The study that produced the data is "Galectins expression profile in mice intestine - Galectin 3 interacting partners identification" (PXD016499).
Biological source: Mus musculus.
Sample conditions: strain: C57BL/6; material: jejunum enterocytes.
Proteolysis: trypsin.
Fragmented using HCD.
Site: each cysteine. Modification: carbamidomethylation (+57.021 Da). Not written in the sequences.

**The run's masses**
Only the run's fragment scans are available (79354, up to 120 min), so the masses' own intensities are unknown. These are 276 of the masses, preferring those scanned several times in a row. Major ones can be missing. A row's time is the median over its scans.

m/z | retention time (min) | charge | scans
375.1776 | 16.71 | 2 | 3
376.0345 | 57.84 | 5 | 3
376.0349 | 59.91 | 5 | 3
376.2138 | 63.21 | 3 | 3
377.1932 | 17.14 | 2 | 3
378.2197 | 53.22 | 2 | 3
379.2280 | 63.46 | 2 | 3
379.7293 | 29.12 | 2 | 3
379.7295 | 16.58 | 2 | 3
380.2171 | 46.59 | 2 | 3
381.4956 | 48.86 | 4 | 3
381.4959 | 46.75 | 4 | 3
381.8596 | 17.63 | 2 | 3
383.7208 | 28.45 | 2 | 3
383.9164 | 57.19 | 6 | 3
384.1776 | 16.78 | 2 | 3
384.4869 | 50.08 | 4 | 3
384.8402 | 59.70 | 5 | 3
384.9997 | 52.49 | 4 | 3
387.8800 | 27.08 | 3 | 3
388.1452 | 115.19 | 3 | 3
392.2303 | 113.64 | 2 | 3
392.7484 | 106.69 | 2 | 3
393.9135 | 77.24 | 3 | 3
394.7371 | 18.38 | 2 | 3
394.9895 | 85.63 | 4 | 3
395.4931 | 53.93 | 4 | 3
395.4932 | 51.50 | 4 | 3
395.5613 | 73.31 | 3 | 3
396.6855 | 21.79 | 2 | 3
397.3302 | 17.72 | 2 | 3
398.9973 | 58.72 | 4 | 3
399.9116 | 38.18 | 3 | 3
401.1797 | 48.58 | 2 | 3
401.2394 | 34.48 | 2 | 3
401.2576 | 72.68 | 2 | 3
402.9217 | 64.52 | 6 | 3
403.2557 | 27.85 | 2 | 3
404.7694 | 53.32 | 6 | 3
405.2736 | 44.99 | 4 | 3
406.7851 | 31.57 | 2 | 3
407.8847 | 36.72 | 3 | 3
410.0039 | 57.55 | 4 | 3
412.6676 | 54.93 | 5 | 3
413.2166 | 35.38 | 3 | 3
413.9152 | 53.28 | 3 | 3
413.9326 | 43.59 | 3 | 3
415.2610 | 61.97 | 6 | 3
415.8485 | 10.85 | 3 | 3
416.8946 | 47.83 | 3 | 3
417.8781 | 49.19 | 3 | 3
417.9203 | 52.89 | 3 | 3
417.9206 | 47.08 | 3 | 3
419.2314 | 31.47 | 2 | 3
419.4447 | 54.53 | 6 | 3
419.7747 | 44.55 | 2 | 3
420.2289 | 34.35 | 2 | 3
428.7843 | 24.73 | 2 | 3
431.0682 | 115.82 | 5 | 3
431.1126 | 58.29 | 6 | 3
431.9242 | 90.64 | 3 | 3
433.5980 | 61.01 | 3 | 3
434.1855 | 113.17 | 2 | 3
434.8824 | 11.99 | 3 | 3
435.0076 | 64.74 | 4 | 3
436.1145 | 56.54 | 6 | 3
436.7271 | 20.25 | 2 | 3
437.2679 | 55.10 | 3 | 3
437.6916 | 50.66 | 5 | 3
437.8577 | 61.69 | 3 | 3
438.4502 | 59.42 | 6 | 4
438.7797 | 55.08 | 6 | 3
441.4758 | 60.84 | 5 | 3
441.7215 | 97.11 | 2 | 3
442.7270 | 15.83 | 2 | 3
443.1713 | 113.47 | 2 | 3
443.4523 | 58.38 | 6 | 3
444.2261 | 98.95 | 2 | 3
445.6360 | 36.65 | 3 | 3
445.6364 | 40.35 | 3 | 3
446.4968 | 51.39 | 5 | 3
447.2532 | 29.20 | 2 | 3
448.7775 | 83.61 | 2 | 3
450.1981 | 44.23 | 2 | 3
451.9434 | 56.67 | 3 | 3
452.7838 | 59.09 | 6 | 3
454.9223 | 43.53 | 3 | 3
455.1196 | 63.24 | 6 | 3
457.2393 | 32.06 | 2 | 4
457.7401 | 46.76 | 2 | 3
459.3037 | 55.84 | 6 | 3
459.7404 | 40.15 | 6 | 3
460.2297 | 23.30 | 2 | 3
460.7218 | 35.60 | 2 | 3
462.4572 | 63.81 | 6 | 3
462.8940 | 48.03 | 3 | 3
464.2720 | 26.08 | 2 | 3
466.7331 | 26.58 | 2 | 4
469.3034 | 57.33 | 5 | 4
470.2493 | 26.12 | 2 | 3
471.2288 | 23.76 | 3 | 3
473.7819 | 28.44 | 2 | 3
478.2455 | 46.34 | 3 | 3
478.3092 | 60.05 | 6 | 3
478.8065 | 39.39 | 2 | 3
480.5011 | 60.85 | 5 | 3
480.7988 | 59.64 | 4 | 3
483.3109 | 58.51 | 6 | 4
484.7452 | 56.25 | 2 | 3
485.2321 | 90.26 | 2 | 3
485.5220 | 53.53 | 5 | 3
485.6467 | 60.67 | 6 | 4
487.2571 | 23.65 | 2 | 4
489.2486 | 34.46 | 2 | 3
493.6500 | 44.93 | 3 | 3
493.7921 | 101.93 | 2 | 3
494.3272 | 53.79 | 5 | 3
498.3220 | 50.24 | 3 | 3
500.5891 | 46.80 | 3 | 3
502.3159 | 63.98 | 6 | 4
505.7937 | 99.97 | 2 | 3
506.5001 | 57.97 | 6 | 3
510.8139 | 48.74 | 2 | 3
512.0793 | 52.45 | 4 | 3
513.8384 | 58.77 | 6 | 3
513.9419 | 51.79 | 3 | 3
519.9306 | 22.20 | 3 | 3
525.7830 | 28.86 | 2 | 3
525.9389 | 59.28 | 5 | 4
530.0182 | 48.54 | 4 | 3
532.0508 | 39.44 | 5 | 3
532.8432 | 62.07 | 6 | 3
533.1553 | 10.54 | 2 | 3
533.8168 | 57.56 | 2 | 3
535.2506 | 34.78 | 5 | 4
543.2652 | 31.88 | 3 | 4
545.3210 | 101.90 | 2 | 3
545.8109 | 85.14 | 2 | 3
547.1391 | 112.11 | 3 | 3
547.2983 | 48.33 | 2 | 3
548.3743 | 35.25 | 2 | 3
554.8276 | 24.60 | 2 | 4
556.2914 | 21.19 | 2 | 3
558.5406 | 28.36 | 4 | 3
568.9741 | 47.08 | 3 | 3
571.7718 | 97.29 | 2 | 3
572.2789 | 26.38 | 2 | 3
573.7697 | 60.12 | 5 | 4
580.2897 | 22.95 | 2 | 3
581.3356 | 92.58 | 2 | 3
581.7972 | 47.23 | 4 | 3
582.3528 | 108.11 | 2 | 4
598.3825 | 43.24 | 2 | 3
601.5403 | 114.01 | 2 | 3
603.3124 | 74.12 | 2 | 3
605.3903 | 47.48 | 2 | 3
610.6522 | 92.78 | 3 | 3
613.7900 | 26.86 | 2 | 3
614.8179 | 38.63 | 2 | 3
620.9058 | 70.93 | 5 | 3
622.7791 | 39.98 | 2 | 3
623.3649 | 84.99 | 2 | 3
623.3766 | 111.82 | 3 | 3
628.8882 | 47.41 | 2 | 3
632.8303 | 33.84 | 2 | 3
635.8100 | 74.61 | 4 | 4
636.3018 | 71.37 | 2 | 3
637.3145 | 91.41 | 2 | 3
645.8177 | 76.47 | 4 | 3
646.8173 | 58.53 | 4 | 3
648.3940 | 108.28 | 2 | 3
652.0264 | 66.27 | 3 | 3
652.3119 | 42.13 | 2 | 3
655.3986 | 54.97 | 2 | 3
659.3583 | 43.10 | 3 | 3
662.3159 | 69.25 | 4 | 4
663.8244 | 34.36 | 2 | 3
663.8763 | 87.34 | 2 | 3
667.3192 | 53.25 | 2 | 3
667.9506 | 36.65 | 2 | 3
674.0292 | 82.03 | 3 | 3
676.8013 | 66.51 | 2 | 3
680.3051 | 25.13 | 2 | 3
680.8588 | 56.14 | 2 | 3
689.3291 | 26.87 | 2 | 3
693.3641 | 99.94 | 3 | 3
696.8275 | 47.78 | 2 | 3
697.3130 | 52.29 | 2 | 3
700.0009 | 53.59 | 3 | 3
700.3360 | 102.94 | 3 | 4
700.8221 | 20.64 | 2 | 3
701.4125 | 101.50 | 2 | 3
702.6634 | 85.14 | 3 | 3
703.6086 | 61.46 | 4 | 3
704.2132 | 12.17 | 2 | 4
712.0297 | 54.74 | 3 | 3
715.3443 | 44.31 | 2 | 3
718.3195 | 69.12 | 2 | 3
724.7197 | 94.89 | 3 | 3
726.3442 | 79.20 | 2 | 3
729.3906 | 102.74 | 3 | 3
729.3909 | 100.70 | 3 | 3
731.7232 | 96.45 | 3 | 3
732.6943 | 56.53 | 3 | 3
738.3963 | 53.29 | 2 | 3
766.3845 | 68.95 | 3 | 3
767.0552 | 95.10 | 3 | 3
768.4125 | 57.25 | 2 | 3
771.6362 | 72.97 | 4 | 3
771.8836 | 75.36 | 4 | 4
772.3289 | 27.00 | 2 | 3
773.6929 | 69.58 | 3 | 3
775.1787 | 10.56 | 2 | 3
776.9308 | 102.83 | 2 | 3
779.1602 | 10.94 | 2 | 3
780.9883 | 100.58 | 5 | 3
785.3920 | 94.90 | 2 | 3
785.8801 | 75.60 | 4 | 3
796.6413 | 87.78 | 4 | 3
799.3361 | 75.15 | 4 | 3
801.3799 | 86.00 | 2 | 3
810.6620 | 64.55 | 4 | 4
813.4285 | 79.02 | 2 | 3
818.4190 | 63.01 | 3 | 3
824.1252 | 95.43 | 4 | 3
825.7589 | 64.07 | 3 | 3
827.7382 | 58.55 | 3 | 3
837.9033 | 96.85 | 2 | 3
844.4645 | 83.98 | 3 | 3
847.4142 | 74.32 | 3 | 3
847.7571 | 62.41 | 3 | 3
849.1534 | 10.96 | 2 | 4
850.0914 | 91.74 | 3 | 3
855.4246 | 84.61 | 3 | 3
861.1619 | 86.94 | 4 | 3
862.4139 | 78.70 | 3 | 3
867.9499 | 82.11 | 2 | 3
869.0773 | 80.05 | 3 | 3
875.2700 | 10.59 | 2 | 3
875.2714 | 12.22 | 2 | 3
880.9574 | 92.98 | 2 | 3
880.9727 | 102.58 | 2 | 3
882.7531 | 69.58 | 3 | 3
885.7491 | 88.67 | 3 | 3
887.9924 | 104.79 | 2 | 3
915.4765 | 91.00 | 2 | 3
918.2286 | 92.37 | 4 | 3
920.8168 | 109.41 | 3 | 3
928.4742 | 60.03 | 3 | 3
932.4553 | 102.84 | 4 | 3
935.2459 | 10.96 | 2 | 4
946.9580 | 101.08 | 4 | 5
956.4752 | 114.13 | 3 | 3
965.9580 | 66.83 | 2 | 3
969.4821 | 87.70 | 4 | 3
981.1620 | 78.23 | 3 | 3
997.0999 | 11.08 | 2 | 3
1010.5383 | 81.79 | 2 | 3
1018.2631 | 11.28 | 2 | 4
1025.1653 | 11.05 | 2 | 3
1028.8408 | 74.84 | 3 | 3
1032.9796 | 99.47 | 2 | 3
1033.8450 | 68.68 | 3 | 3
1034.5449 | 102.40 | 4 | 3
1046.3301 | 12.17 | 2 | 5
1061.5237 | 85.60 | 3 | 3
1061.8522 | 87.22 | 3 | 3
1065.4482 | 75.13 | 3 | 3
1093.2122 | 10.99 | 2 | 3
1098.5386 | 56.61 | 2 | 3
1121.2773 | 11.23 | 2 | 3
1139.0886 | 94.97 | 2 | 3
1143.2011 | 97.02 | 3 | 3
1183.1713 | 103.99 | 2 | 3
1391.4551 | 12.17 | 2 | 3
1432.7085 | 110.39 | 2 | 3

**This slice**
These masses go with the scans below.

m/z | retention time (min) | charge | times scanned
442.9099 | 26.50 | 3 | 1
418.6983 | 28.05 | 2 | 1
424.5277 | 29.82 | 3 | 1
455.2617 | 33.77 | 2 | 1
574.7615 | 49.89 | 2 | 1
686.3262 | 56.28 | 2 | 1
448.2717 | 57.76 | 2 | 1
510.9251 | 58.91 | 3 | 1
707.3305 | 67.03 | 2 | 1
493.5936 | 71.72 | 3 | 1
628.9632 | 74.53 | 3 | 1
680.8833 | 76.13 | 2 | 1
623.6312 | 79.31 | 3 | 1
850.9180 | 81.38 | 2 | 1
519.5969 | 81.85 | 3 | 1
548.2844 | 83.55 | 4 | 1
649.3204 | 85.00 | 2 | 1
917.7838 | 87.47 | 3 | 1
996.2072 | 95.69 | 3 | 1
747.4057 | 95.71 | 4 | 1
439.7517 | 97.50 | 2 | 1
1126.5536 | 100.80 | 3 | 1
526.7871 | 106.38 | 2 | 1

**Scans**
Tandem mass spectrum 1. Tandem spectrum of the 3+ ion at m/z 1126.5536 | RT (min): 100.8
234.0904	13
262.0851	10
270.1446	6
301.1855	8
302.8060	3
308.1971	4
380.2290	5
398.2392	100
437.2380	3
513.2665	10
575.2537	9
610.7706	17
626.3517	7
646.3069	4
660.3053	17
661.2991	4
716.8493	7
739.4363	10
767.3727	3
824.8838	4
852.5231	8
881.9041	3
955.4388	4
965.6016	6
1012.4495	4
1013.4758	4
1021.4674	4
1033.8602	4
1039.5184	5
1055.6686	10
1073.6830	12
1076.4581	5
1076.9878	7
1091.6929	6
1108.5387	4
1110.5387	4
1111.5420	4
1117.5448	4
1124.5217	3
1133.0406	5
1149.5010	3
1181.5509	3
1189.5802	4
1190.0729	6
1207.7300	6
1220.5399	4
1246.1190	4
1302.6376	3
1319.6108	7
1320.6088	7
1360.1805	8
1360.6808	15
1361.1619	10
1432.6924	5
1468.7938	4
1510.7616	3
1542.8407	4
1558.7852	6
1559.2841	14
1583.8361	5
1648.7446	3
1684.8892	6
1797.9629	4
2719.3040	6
Identified fragments: 301.1855 -> y3 +PGK, 398.2392 -> y4 +P, 513.2665 -> y5 +D, 626.3517 -> y6 +L, 739.4363 -> y7 +L, 852.5231 -> y8 +L, 965.6016 -> y9 +L, 1468.7938 -> y13, 1583.8361 -> y14 +D, 1684.8892 -> y15 +T, 1797.9629 -> y16 +L, 1558.7852 -> y28(2+), 262.0851 -> b2 +CT, 955.4388 -> b17(2+), 1012.4495 -> b18(2+) +N, 380.2290 -> y4-H2O, 1076.9878 -> b19-H2O(2+), 234.0904 -> a2, 308.1971 -> internal-PPI, 437.2380 -> internal-PPIE, 1559.2841 -> y28(2+) iso1
Putative peptide: CTPPIEASQCHEAVLTDNFNQLLLLDPPGK
Confidence: 90%
Competing matches: none in contention

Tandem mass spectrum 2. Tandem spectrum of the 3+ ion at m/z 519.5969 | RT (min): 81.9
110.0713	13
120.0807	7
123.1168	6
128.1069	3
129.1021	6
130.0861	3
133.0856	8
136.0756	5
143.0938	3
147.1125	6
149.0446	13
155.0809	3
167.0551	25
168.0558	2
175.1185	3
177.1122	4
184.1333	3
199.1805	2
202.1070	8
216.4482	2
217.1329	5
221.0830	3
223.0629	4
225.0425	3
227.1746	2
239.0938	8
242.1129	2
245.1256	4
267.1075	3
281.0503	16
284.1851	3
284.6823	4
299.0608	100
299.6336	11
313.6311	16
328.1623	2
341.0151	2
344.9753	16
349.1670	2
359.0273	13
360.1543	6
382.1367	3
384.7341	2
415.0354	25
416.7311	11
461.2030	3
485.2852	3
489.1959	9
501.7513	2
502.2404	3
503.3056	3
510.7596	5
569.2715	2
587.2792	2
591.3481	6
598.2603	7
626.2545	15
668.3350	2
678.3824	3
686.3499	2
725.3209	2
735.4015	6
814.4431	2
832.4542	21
Identified fragments: 147.1125 -> y1 +K, 591.3481 -> y5, 678.3824 -> y6 +S, 735.4015 -> y7 +G, 832.4542 -> y8 +P, 416.7311 -> y8(2+), 245.1256 -> b2 +[Delta:H(2)C(2)]-FA, 360.1543 -> b3 +D, 489.1959 -> b4 +E, 626.2545 -> b5 +H, 313.6311 -> b5(2+), 725.3209 -> b6 +V, 129.1021 -> y1-H2O, 130.0861 -> y1-NH3, 814.4431 -> y8-H2O, 217.1329 -> a2, 461.2030 -> a4, 598.2603 -> a5, 242.1129 -> internal-PGS, 382.1367 -> internal-DEH, 587.2792 -> internal-PGSPFT, 110.0713 -> immonium H, 120.0807 -> immonium F
Putative peptide: [Delta:H(2)C(2)]-FADEHVPGSPFTVK
Confidence: 85%
Competing matches: something unlisted - 15%

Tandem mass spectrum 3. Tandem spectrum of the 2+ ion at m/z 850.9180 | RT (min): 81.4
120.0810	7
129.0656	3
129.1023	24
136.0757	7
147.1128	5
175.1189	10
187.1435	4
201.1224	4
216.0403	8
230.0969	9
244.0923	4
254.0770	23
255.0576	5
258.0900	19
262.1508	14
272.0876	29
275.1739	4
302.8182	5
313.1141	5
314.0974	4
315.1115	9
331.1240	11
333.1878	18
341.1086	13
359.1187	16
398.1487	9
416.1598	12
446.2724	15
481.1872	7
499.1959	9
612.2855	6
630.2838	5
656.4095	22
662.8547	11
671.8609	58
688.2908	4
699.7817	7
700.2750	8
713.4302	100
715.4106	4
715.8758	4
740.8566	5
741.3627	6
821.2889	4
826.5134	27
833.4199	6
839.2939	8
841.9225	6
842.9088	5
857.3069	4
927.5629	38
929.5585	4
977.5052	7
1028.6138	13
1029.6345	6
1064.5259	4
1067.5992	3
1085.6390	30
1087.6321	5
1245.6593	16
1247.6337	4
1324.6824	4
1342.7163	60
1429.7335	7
Identified fragments: 175.1189 -> y1 +R, 262.1508 -> y2 +S, 333.1878 -> y3 +A, 446.2724 -> y4 +L, 656.4095 -> y6 +PI, 713.4302 -> y7 +G, 826.5134 -> y8 +I, 927.5629 -> y9 +T, 1028.6138 -> y10 +T, 1085.6390 -> y11 +G, 1245.6593 -> y12 +C, 1342.7163 -> y13 +P, 671.8609 -> y13(2+), 272.0876 -> b2 +[Acetyl]-ND, 359.1187 -> b3 +S, 662.8547 -> y13-H2O(2+), 254.0770 -> b2-H2O, 255.0576 -> b2-NH3, 341.1086 -> b3-H2O, 857.3069 -> b8-H2O, 129.0656 -> a1, 244.0923 -> a2, 331.1240 -> a3, 230.0969 -> internal-PC-CO, 258.0900 -> internal-PC, 315.1115 -> internal-PCG, 416.1598 -> internal-PCGT
Putative peptide: [Acetyl]-NDSPCGTTIGPILASR
Confidence: 75%
Competing matches: something unlisted - 25%

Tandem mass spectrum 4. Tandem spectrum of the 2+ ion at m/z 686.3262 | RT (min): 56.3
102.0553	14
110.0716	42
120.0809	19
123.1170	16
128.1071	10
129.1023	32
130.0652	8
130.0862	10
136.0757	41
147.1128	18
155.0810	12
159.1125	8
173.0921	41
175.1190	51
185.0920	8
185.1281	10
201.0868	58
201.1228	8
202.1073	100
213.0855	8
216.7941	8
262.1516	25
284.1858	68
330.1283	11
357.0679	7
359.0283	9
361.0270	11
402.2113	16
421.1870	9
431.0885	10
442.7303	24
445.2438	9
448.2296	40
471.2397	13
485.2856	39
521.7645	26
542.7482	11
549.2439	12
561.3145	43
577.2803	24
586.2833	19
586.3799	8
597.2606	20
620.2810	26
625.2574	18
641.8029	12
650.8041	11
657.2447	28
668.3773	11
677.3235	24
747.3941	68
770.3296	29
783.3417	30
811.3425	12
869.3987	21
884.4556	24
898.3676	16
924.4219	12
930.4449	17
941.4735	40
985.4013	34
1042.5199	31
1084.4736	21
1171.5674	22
Identified fragments: 175.1190 -> y1 +R, 262.1516 -> y2 +S, 448.2296 -> y3 +W, 561.3145 -> y4 +L, 747.3941 -> y5 +W, 884.4556 -> y6 +H, 442.7303 -> y6(2+), 941.4735 -> y7 +G, 471.2397 -> y7(2+), 1042.5199 -> y8 +T, 521.7645 -> y8(2+), 1171.5674 -> y9 +E, 586.2833 -> y9(2+), 650.8041 -> y10(2+) +E, 201.0868 -> b2 +AE, 330.1283 -> b3 +E, 625.2574 -> b6 +TGH, 811.3425 -> b7 +W, 924.4219 -> b8 +L, 577.2803 -> y9-H2O(2+), 641.8029 -> y10-H2O(2+), 173.0921 -> a2, 597.2606 -> a6, 783.3417 -> a7, 677.3235 -> precursor-H2O(2+), 102.0553 -> immonium E, 110.0716 -> immonium H
Putative peptide: AEETGHWLWSR
Confidence: 99%
Competing matches: none in contention

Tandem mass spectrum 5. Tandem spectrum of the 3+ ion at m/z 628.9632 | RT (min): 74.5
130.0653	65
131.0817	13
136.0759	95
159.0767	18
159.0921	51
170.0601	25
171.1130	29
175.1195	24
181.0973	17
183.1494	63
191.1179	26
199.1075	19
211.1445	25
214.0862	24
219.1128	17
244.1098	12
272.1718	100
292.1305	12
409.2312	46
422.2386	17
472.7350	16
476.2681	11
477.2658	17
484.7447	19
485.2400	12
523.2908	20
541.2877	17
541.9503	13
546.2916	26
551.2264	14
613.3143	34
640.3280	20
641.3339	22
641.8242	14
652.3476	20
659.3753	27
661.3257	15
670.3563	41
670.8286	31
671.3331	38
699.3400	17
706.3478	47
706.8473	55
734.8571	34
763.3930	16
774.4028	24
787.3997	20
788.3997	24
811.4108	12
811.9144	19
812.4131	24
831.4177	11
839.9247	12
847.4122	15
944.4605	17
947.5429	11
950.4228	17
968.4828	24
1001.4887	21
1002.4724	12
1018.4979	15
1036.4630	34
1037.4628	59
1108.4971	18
Identified fragments: 661.3257 -> y5, 847.4122 -> y6 +W, 944.4605 -> y7 +P, 472.7350 -> y7(2+), 1001.4887 -> y8 +G, 551.2264 -> b5, 136.0759 -> immonium Y, 159.0921 -> immonium W
Putative peptide: FM[Oxidation]AGQVSFGPWYDHVK
Confidence: 90%
Competing matches: none in contention

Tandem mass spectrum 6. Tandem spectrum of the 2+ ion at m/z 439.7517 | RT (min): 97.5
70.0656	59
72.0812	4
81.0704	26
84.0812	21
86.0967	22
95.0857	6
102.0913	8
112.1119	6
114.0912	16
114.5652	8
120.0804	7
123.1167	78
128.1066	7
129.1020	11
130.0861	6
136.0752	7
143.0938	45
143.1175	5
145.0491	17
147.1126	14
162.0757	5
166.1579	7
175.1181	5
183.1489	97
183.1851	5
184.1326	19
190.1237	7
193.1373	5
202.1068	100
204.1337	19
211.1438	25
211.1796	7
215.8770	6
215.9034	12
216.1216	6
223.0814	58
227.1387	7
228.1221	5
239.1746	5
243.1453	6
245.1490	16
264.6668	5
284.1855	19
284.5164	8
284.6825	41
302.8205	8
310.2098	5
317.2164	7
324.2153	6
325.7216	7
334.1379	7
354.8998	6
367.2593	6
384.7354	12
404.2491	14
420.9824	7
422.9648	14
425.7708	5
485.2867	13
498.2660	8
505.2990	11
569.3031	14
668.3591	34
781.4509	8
Identified fragments: 147.1126 -> y1 +K, 204.1337 -> y2 +G, 317.2164 -> y3 +L, 404.2491 -> y4 +S, 505.2990 -> y5 +T, 668.3591 -> y6 +Y, 781.4509 -> y7 +I, 211.1438 -> b2 +PI, 129.1020 -> y1-H2O, 130.0861 -> y1-NH3, 183.1489 -> a2, 70.0656 -> immonium P, 84.0812 -> immonium K-NH3, 86.0967 -> immonium L/I, 136.0752 -> immonium Y
Putative peptide: PIYTSLGK
Confidence: 99%
Competing matches: none in contention

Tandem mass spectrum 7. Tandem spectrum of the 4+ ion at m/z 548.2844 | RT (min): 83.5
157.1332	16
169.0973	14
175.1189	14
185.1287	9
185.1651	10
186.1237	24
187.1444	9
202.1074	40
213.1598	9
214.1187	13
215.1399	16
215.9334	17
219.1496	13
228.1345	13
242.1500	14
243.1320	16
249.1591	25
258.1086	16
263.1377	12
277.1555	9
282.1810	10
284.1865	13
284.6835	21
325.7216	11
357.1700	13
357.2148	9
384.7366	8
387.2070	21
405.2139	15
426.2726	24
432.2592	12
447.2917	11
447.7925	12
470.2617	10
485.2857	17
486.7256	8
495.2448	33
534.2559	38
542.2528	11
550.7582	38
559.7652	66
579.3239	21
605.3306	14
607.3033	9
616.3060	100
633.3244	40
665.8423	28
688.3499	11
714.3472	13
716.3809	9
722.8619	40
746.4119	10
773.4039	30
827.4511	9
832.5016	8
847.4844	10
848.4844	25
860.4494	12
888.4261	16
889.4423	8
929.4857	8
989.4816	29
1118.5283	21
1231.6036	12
Identified fragments: 432.2592 -> y3 +REK, 579.3239 -> y4 +F, 716.3809 -> y5 +H, 773.4039 -> y6 +G, 387.2070 -> y6(2+), 888.4261 -> y7 +D, 989.4816 -> y8 +T, 495.2448 -> y8(2+), 1118.5283 -> y9 +E, 559.7652 -> y9(2+), 1231.6036 -> y10 +L, 616.3060 -> y10(2+), 665.8423 -> y11(2+) +V, 722.8619 -> y12(2+) +N, 277.1555 -> b2 +YL, 405.2139 -> b3 +Q, 534.2559 -> b4 +E, 633.3244 -> b5 +V, 746.4119 -> b6 +I, 860.4494 -> b7 +N, 486.7256 -> y8-NH3(2+), 550.7582 -> y9-H2O(2+), 607.3033 -> y10-H2O(2+), 714.3472 -> y12-NH3(2+), 249.1591 -> a2, 605.3306 -> a5, 185.1651 -> internal-VI-CO, 186.1237 -> internal-NV-CO, 213.1598 -> internal-VI, 214.1187 -> internal-NV, 215.1399 -> internal-LE-CO, 228.1345 -> internal-IN, 242.1500 -> internal-LQ, 243.1320 -> internal-LE, 258.1086 -> internal-QE, 426.2726 -> internal-VINV, 470.2617 -> internal-LQEV
Putative peptide: YLQEVINVLETDGHFREK
Confidence: 99%
Competing matches: none in contention

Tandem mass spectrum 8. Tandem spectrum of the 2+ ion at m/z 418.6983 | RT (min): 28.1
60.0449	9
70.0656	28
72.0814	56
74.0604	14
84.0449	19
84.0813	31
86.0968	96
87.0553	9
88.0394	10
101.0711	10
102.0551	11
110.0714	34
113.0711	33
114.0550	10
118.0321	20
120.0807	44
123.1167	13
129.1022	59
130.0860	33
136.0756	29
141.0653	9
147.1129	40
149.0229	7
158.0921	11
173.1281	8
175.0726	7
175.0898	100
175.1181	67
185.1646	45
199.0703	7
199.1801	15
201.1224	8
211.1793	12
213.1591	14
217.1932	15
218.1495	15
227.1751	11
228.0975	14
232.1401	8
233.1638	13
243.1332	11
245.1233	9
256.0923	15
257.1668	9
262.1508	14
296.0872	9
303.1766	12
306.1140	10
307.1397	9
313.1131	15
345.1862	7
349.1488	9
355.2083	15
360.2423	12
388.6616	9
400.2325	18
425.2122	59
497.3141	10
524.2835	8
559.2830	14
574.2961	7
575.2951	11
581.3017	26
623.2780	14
Identified fragments: 175.1181 -> y1 +R, 262.1508 -> y2 +S, 425.2122 -> y3 +Y, 524.2835 -> y4 +V, 581.3017 -> y5 +G, 141.0653 -> b1 +[Delta:H(2)C(2)]-N, 256.0923 -> b2 +D, 313.1131 -> b3 +G, 158.0921 -> y1-NH3, 245.1233 -> y2-NH3, 296.0872 -> b3-NH3, 113.0711 -> a1, 228.0975 -> a2, 60.0449 -> immonium S, 72.0814 -> immonium V, 87.0553 -> immonium N, 88.0394 -> immonium D, 136.0756 -> immonium Y
Putative peptide: [Delta:H(2)C(2)]-NDGVYSR
Confidence: 85%
Competing matches: something unlisted - 15%

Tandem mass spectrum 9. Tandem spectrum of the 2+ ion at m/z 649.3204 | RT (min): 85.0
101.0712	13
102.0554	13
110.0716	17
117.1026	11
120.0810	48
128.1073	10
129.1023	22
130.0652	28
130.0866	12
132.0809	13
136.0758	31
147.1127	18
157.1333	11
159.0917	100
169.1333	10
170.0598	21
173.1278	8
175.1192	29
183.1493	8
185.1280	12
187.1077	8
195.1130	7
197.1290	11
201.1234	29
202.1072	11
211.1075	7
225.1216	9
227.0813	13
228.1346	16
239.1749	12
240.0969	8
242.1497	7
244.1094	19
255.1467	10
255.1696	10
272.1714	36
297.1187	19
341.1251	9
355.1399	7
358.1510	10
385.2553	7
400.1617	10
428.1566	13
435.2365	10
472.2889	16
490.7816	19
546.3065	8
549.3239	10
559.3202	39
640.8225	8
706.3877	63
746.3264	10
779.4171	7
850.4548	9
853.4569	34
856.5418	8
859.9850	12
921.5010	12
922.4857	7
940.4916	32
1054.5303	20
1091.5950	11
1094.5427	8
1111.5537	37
Identified fragments: 175.1192 -> y1 +R, 272.1714 -> y2 +P, 385.2553 -> y3 +L, 472.2889 -> y4 +S, 559.3202 -> y5 +S, 706.3877 -> y6 +F, 853.4569 -> y7 +F, 940.4916 -> y8 +S, 1054.5303 -> y9 +N, 1111.5537 -> y10 +G, 244.1094 -> b2 +WG, 358.1510 -> b3 +N, 255.1467 -> y2-NH3, 922.4857 -> y8-H2O, 341.1251 -> b3-NH3, 428.1566 -> b4-NH3, 173.1278 -> internal-SL-CO, 201.1234 -> internal-SL, 120.0810 -> immonium F, 159.0917 -> immonium W
Putative peptide: WGNSFFSSLPR
Confidence: 99%
Competing matches: none in contention

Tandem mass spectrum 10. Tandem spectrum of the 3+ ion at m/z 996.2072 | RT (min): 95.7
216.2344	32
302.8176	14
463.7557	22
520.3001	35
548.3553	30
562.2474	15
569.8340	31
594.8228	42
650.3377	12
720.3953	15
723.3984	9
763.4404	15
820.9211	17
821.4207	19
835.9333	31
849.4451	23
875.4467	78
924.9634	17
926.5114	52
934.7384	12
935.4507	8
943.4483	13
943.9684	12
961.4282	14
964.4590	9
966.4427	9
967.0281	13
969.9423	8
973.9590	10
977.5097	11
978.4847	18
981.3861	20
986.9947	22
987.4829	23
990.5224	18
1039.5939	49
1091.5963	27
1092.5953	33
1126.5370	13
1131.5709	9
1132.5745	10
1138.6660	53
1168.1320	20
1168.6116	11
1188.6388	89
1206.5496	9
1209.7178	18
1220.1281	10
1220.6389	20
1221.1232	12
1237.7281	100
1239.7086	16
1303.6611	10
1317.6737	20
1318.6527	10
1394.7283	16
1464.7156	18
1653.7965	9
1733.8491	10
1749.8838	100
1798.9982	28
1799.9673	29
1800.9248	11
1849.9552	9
Identified fragments: 548.3553 -> y4, 720.3953 -> y6 +GD, 849.4451 -> y7 +E, 1091.5963 -> y9 +NK, 1188.6388 -> y10 +P, 594.8228 -> y10(2+), 1317.6737 -> y11 +E, 1749.8838 -> y15, 875.4467 -> y15(2+), 924.9634 -> y16(2+) +V, 763.4404 -> b7, 926.5114 -> b8 +Y, 463.7557 -> b8(2+), 1039.5939 -> b9 +I, 520.3001 -> b9(2+), 1138.6660 -> b10 +V, 569.8340 -> b10(2+), 1237.7281 -> b11 +V, 1798.9982 -> b16, 1220.1281 -> b22(2+), 650.3377 -> y11-H2O(2+), 1168.6116 -> y20-NH3(2+), 990.5224 -> precursor-NH3(3+), 562.2474 -> internal-PSTFE, 1092.5953 -> y9 iso1, 1220.6389 -> b22(2+) iso1
Putative peptide: IRLPPGEYIVVPSTFEPNKEGDFLLR
Confidence: 90%
Competing matches: none in contention

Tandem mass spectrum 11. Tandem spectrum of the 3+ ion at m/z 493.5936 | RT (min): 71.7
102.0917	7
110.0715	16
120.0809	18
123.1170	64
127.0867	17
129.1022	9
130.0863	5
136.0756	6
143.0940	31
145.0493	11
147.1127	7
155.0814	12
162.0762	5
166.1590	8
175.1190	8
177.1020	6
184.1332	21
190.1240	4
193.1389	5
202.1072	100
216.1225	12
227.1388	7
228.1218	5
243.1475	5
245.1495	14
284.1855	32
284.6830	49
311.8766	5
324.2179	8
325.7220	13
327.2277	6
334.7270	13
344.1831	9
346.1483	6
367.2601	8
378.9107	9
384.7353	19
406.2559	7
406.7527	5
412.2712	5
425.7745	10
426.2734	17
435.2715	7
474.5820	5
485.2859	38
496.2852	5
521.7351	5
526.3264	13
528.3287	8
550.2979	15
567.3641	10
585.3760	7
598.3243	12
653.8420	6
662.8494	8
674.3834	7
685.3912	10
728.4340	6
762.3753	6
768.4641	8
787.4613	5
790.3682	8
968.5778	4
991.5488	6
Identified fragments: 147.1127 -> y1 +K, 674.3834 -> y5, 787.4613 -> y6 +L, 991.5488 -> y8 +GF, 496.2852 -> y8(2+), 598.3243 -> y10(2+) +GF, 662.8494 -> y11(2+) +E, 474.5820 -> y12(3+) +P, 155.0814 -> b2 +GP, 129.1022 -> y1-H2O, 130.0863 -> y1-NH3, 653.8420 -> y11-H2O(2+), 127.0867 -> a2, 120.0809 -> immonium F
Putative peptide: GPEGFGFLLREEK
Confidence: 90%
Competing matches: none in contention

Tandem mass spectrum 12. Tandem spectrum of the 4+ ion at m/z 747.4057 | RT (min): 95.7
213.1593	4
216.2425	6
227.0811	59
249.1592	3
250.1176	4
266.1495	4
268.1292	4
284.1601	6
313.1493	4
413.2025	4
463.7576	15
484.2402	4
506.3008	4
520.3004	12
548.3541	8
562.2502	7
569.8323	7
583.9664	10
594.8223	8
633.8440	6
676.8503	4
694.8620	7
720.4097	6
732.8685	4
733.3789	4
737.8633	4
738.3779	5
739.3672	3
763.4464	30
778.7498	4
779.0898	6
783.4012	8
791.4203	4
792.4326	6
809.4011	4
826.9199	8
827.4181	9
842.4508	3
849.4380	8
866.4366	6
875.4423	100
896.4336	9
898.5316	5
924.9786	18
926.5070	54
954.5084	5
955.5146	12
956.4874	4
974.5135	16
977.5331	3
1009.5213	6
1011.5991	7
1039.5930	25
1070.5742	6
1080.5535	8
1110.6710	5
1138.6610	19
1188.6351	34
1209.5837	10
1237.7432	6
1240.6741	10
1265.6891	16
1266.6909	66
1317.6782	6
Same neutral mass as scan 10, at another charge and at about the same time. The peaks in common include scan 10's y4, y6, y7, y10, y10(2+), y11, y15(2+) and y16(2+).
Identified fragments: 548.3541 -> y4, 720.4097 -> y6 +GD, 849.4380 -> y7 +E, 977.5331 -> y8 +K, 1188.6351 -> y10 +PN, 594.8223 -> y10(2+), 1317.6782 -> y11 +E, 783.4012 -> y13(2+) +TF, 826.9199 -> y14(2+) +S, 875.4423 -> y15(2+) +P, 583.9664 -> y15(3+), 924.9786 -> y16(2+) +V, 974.5135 -> y17(2+) +V, 763.4464 -> b7, 926.5070 -> b8 +Y, 463.7576 -> b8(2+), 1039.5930 -> b9 +I, 520.3004 -> b9(2+), 1138.6610 -> b10 +V, 569.8323 -> b10(2+), 866.4366 -> y15-H2O(2+), 1011.5991 -> a9, 1110.6710 -> a10, 213.1593 -> internal-IV, 266.1495 -> internal-VPS-H2O, 284.1601 -> internal-VPS, 562.2502 -> internal-PSTFE, 827.4181 -> y14(2+) iso1
Putative peptide: IRLPPGEYIVVPSTFEPNKEGDFLLR
Confidence: 99%
Competing matches: none in contention

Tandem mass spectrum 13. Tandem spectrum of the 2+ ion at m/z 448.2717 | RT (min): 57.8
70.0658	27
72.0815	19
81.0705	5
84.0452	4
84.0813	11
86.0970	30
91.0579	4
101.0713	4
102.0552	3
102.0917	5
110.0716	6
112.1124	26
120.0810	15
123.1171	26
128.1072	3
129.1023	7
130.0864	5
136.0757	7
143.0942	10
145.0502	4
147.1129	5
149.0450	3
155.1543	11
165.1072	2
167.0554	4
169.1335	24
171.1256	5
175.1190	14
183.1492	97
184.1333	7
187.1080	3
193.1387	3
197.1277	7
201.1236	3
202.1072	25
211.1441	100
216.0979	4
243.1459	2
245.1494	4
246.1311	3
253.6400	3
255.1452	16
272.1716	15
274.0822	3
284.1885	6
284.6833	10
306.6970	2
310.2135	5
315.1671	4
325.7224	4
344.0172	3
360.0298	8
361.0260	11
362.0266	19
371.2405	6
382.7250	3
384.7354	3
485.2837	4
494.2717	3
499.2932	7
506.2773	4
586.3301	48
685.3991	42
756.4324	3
Identified fragments: 175.1190 -> y1 +R, 272.1716 -> y2 +P, 371.2405 -> y3 +V, 499.2932 -> y4 +Q, 586.3301 -> y5 +S, 685.3991 -> y6 +V, 756.4324 -> y7 +A, 211.1441 -> b2 +[Delta:H(2)C(2)]-LA, 310.2135 -> b3 +V, 255.1452 -> y2-NH3, 112.1124 -> a1, 183.1492 -> a2, 169.1335 -> internal-VP-CO, 187.1080 -> internal-VS, 197.1277 -> internal-VP, 216.0979 -> internal-SQ, 315.1671 -> internal-VSQ, 70.0658 -> immonium P, 72.0815 -> immonium V, 84.0452 -> immonium Q-NH3, 86.0970 -> immonium L/I, 101.0713 -> immonium Q
Putative peptide: [Delta:H(2)C(2)]-LAVSQVPR
Confidence: 85%
Competing matches: something unlisted - 15%

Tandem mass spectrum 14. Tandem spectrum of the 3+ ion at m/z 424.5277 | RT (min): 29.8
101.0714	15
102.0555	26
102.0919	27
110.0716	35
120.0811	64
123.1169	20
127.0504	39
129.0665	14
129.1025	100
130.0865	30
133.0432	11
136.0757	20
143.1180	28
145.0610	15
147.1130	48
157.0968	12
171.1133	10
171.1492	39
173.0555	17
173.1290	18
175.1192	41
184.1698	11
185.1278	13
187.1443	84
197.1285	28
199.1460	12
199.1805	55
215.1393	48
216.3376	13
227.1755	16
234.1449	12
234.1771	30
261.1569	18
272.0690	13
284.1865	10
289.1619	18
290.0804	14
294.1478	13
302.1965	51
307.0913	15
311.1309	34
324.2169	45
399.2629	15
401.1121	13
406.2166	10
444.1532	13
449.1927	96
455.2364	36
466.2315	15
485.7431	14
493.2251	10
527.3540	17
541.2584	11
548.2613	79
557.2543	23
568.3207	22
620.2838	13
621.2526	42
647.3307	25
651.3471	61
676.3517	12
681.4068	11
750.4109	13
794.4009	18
Identified fragments: 147.1130 -> y1 +K, 261.1569 -> y2 +N, 455.2364 -> y4 +GH, 568.3207 -> y5 +L, 681.4068 -> y6 +L, 485.7431 -> y8(2+) +CE, 173.0555 -> b2 +GD, 129.1025 -> y1-H2O, 130.0865 -> y1-NH3, 541.2584 -> y9-H2O(2+), 145.0610 -> a2, 102.0555 -> immonium E, 110.0716 -> immonium H, 133.0432 -> immonium C(cam)
Putative peptide: GDECELLGHNK
Confidence: 90%
Competing matches: none in contention

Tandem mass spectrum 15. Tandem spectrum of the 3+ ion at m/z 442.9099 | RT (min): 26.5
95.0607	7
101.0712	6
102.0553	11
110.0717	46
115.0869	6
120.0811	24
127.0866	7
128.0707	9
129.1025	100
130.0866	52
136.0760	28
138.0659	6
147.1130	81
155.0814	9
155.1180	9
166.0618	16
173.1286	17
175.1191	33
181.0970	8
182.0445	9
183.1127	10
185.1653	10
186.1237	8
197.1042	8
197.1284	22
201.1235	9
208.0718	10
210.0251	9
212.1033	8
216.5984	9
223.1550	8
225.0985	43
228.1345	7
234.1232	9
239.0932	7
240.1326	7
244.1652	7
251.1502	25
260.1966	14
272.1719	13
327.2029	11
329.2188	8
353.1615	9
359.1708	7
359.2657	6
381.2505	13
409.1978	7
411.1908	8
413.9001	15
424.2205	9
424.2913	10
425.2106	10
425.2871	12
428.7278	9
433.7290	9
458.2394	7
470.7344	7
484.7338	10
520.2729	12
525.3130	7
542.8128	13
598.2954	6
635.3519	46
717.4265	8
Identified fragments: 147.1130 -> y1 +K, 260.1966 -> y2 +I, 359.2657 -> y3 +V, 717.4265 -> y6 +PNF, 413.9001 -> y10(3+), 225.0985 -> b2 +SH, 353.1615 -> b3 +Q, 484.7338 -> b8(2+), 129.1025 -> y1-H2O, 130.0866 -> y1-NH3, 542.8128 -> y9-H2O(2+), 197.1042 -> a2, 359.1708 -> internal-PNF, 458.2394 -> internal-PNFV, 101.0712 -> immonium Q, 102.0553 -> immonium E, 110.0717 -> immonium H, 120.0811 -> immonium F
Putative peptide: SHQEKPNFVIK
Confidence: 99%
Competing matches: none in contention

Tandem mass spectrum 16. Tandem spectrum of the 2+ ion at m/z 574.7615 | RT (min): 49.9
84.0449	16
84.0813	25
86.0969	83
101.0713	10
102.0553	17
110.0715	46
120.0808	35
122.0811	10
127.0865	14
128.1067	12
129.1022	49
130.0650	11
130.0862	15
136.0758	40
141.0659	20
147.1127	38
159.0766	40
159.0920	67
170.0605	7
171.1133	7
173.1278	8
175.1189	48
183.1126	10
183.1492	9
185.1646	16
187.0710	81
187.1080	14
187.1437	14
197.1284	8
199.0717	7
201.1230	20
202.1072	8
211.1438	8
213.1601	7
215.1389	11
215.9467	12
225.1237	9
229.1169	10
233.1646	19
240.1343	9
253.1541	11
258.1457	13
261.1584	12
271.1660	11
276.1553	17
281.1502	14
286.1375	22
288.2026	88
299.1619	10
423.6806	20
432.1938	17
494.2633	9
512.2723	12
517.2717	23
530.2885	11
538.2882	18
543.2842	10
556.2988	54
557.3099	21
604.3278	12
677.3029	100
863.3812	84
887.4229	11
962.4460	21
Identified fragments: 175.1189 -> y1 +R, 288.2026 -> y2 +I, 517.2717 -> y4 +ND, 677.3029 -> y5 +C, 863.3812 -> y6 +W, 432.1938 -> y6(2+), 962.4460 -> y7 +V, 187.0710 -> b2 +GE, 286.1375 -> b3 +V, 423.6806 -> y6-NH3(2+), 159.0766 -> a2, 258.1457 -> a3, 201.1230 -> internal-EV-CO, 229.1169 -> internal-EV, 84.0449 -> immonium E-H2O, 86.0969 -> immonium L/I, 102.0553 -> immonium E, 159.0920 -> immonium W
Putative peptide: GEVWCNDIR
Confidence: 99%
Competing matches: none in contention

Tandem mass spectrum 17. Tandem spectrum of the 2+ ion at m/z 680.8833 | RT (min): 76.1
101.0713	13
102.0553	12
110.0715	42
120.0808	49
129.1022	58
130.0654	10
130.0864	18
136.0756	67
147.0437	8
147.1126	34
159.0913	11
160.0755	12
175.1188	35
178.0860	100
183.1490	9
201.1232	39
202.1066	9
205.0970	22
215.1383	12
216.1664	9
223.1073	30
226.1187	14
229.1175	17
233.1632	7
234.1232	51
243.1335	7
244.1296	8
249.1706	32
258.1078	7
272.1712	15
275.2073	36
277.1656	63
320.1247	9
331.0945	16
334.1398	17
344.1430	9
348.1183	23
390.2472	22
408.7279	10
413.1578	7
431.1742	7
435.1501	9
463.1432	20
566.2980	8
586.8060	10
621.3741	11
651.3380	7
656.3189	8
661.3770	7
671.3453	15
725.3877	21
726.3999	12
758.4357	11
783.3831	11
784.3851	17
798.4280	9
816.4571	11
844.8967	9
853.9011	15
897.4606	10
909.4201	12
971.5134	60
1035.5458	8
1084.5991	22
Identified fragments: none made
Putative peptide: no reliable match

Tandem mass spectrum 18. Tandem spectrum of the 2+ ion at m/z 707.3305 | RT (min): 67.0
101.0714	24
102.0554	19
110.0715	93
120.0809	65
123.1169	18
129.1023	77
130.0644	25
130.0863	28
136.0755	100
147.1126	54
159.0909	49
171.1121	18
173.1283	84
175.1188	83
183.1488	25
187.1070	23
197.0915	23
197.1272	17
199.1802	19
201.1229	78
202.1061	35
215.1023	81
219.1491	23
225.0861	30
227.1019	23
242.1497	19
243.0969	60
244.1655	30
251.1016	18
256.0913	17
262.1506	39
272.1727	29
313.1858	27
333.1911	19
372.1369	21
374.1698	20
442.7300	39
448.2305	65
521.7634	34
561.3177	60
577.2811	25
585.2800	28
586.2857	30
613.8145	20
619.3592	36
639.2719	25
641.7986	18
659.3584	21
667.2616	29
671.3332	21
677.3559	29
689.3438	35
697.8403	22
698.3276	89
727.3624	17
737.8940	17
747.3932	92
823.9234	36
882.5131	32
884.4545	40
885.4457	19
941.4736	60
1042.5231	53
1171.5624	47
Compared with scan 4, this peptide measures about 42.01 Da heavier. Recurring here: that scan's y5, y6, y6(2+), y7, y8, y8(2+), y9 and y9(2+). Shifted by that mass: scan 4's b2 to 243.0969, b3 to 372.1369, b6 to 667.2616.
Identified fragments: 175.1188 -> y1 +R, 262.1506 -> y2 +S, 448.2305 -> y3 +W, 561.3177 -> y4 +L, 747.3932 -> y5 +W, 884.4545 -> y6 +H, 442.7300 -> y6(2+), 941.4736 -> y7 +G, 1042.5231 -> y8 +T, 521.7634 -> y8(2+), 1171.5624 -> y9 +E, 586.2857 -> y9(2+), 243.0969 -> b2 +[Acetyl]-AE, 372.1369 -> b3 +E, 667.2616 -> b6 +TGH, 577.2811 -> y9-H2O(2+), 641.7986 -> y10-H2O(2+), 225.0861 -> b2-H2O, 215.1023 -> a2, 639.2719 -> a6, 698.3276 -> precursor-H2O(2+), 102.0554 -> immonium E, 110.0715 -> immonium H, 159.0909 -> immonium W
Putative peptide: [Acetyl]-AEETGHWLWSR
Confidence: 85%
Competing matches: something unlisted - 15%

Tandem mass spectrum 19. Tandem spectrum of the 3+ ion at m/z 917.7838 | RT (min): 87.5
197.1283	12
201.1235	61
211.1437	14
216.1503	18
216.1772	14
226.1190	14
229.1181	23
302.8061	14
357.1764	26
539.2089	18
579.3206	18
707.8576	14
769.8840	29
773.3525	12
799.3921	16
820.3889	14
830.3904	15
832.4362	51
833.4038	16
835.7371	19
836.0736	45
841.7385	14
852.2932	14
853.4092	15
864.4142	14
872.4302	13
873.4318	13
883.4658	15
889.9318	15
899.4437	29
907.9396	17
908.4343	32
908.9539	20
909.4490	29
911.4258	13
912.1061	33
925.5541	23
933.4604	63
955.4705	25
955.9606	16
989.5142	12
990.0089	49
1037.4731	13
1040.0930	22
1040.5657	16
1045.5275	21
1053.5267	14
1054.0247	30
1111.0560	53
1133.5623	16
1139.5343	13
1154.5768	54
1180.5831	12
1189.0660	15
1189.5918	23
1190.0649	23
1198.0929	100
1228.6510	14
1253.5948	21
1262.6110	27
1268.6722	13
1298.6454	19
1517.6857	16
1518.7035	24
Identified fragments: 579.3206 -> y4, 832.4362 -> y13(2+), 889.9318 -> y14(2+) +D, 933.4604 -> y15(2+) +S, 990.0089 -> y16(2+) +L, 1054.0247 -> y17(2+) +Q, 1111.0560 -> y18(2+) +N, 1154.5768 -> y19(2+) +S, 1198.0929 -> y20(2+) +S, 229.1181 -> b2 +DL, 357.1764 -> b3 +Q, 773.3525 -> b7, 1045.5275 -> y17-NH3(2+), 1189.0660 -> y20-H2O(2+), 1189.5918 -> y20-NH3(2+), 1253.5948 -> y21-NH3(2+), 955.9606 -> b17-H2O(2+), 201.1235 -> a2, 912.1061 -> precursor-NH3(3+)
Putative peptide: DLQSSNQLSDHISSLFREDQIYR
Confidence: 90%
Competing matches: none in contention

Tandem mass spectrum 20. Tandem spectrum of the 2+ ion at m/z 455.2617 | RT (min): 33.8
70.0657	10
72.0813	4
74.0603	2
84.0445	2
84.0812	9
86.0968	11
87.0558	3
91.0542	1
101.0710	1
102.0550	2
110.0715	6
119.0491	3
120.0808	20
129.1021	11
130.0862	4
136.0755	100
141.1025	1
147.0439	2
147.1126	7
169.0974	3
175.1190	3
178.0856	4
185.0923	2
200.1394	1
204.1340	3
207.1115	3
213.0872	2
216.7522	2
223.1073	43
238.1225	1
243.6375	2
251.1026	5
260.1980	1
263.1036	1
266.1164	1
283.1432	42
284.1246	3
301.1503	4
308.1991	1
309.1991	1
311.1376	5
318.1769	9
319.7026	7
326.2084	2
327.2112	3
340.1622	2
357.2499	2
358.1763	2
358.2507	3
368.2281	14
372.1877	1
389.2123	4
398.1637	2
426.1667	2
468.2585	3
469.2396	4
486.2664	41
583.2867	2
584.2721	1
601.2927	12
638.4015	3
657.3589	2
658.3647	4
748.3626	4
Identified fragments: none made
Putative peptide: not identified

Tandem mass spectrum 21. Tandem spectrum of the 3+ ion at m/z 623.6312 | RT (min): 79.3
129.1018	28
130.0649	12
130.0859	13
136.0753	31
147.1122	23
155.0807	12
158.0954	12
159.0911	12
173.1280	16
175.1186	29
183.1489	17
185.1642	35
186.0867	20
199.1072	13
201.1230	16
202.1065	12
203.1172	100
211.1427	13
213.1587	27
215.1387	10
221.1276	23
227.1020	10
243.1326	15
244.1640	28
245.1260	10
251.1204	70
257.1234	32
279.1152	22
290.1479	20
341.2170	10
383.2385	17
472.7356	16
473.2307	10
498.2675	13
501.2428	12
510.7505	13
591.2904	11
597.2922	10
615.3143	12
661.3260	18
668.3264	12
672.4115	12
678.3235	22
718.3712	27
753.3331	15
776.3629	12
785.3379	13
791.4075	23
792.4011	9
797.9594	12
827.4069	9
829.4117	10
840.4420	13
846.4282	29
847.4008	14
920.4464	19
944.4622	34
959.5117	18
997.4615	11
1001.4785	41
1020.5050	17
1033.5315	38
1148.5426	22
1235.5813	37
Against scan 5, this peptide measures about 16.00 Da lighter. Shared peaks include scan 5's y5, y6, y7, y7(2+) and y8.
Identified fragments: 147.1122 -> y1 +K, 383.2385 -> y3 +HV, 498.2675 -> y4 +D, 661.3260 -> y5 +Y, 847.4008 -> y6 +W, 944.4622 -> y7 +P, 472.7356 -> y7(2+), 1001.4785 -> y8 +G, 501.2428 -> y8(2+), 1148.5426 -> y9 +F, 1235.5813 -> y10 +S, 279.1152 -> b2 +FM, 129.1018 -> y1-H2O, 130.0859 -> y1-NH3, 251.1204 -> a2, 257.1234 -> internal-AGQ, 136.0753 -> immonium Y, 159.0911 -> immonium W
Putative peptide: FMAGQVSFGPWYDHVK
Confidence: 99%
Competing matches: none in contention

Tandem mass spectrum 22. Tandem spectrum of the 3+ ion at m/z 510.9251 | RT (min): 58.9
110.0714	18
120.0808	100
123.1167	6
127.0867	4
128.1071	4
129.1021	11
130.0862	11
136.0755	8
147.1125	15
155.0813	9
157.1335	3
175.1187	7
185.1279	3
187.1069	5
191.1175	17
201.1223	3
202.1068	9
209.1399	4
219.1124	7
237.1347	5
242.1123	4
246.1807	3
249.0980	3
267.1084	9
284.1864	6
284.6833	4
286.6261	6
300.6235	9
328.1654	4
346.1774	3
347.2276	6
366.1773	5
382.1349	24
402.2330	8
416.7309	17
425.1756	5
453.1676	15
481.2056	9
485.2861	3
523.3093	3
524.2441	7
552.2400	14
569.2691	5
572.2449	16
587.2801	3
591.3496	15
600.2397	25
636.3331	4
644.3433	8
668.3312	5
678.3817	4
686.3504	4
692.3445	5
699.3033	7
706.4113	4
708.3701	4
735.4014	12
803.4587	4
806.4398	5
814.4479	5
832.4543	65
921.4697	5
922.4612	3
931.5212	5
Compared with scan 2, this peptide measures about 26.02 Da lighter. Shared peaks include scan 2's y1, y5, y6, y7, y8 and y8(2+). Shifted by that mass, divided by the ion's charge: that scan's b2 to 219.1124, b5 to 600.2397, b5(2+) to 300.6235, b6 to 699.3033.
Identified fragments: 147.1125 -> y1 +K, 246.1807 -> y2 +V, 347.2276 -> y3 +T, 591.3496 -> y5 +PF, 678.3817 -> y6 +S, 735.4014 -> y7 +G, 832.4543 -> y8 +P, 416.7309 -> y8(2+), 931.5212 -> y9 +V, 692.3445 -> y13(2+), 219.1124 -> b2 +FA, 600.2397 -> b5 +DEH, 300.6235 -> b5(2+), 699.3033 -> b6 +V, 129.1021 -> y1-H2O, 130.0862 -> y1-NH3, 814.4479 -> y8-H2O, 191.1175 -> a2, 572.2449 -> a5, 127.0867 -> internal-PG-CO, 155.0813 -> internal-PG, 201.1223 -> internal-TV, 209.1399 -> internal-HV-CO, 237.1347 -> internal-HV, 242.1123 -> internal-PGS, 249.0980 -> internal-EH-H2O, 267.1084 -> internal-EH, 328.1654 -> internal-PFT-H2O, 346.1774 -> internal-PFT, 366.1773 -> internal-EHV, 382.1349 -> internal-DEH, 481.2056 -> internal-DEHV, 587.2801 -> internal-PGSPFT, 110.0714 -> immonium H, 120.0808 -> immonium F
Putative peptide: FADEHVPGSPFTVK
Confidence: 99%
Competing matches: none in contention

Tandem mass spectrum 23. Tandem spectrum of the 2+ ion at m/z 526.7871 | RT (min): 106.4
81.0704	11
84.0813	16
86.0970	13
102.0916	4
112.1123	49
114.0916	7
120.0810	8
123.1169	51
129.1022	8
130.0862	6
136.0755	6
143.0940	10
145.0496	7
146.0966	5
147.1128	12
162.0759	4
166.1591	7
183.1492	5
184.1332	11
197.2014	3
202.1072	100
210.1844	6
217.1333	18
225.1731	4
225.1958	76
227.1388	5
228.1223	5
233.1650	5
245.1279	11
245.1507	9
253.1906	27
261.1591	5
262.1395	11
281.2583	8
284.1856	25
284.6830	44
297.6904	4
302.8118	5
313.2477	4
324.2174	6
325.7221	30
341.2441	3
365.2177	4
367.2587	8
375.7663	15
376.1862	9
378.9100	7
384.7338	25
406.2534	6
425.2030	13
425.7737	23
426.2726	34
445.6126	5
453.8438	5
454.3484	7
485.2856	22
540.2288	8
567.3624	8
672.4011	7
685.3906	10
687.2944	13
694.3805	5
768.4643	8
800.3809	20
Identified fragments: 147.1128 -> y1 +K, 262.1395 -> y2 +D, 425.2030 -> y3 +Y, 540.2288 -> y4 +D, 687.2944 -> y5 +F, 800.3809 -> y6 +L, 253.1906 -> b2 +[Delta:H(2)C(2)]-LL, 129.1022 -> y1-H2O, 130.0862 -> y1-NH3, 112.1123 -> a1, 225.1958 -> a2, 376.1862 -> internal-LFD, 84.0813 -> immonium K-NH3, 86.0970 -> immonium L/I, 120.0810 -> immonium F, 136.0755 -> immonium Y
Putative peptide: [Delta:H(2)C(2)]-LLLFDYDK
Confidence: 70%
Competing matches: something unlisted - 30%

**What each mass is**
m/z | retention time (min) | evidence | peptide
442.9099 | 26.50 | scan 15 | SHQEKPNFVIK
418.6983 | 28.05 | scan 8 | [Delta:H(2)C(2)]-NDGVYSR
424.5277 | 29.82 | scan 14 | GDECELLGHNK
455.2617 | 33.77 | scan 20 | unknown
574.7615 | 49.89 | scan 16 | GEVWCNDIR
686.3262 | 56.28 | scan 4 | AEETGHWLWSR
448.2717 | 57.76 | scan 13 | [Delta:H(2)C(2)]-LAVSQVPR
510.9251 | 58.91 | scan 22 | FADEHVPGSPFTVK
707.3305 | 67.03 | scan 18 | [Acetyl]-AEETGHWLWSR
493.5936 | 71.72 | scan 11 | GPEGFGFLLREEK
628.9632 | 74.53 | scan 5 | FM[Oxidation]AGQVSFGPWYDHVK
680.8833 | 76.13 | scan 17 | unknown
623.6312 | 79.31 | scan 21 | FMAGQVSFGPWYDHVK
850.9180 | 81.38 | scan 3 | [Acetyl]-NDSPCGTTIGPILASR (uncertain)
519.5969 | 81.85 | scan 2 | [Delta:H(2)C(2)]-FADEHVPGSPFTVK
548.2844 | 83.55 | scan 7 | YLQEVINVLETDGHFREK
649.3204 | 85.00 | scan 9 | WGNSFFSSLPR
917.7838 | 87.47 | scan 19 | DLQSSNQLSDHISSLFREDQIYR
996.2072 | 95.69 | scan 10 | IRLPPGEYIVVPSTFEPNKEGDFLLR
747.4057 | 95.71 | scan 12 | IRLPPGEYIVVPSTFEPNKEGDFLLR
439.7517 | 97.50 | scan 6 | PIYTSLGK
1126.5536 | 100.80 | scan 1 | CTPPIEASQCHEAVLTDNFNQLLLLDPPGK
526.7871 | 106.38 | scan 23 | [Delta:H(2)C(2)]-LLLFDYDK (uncertain)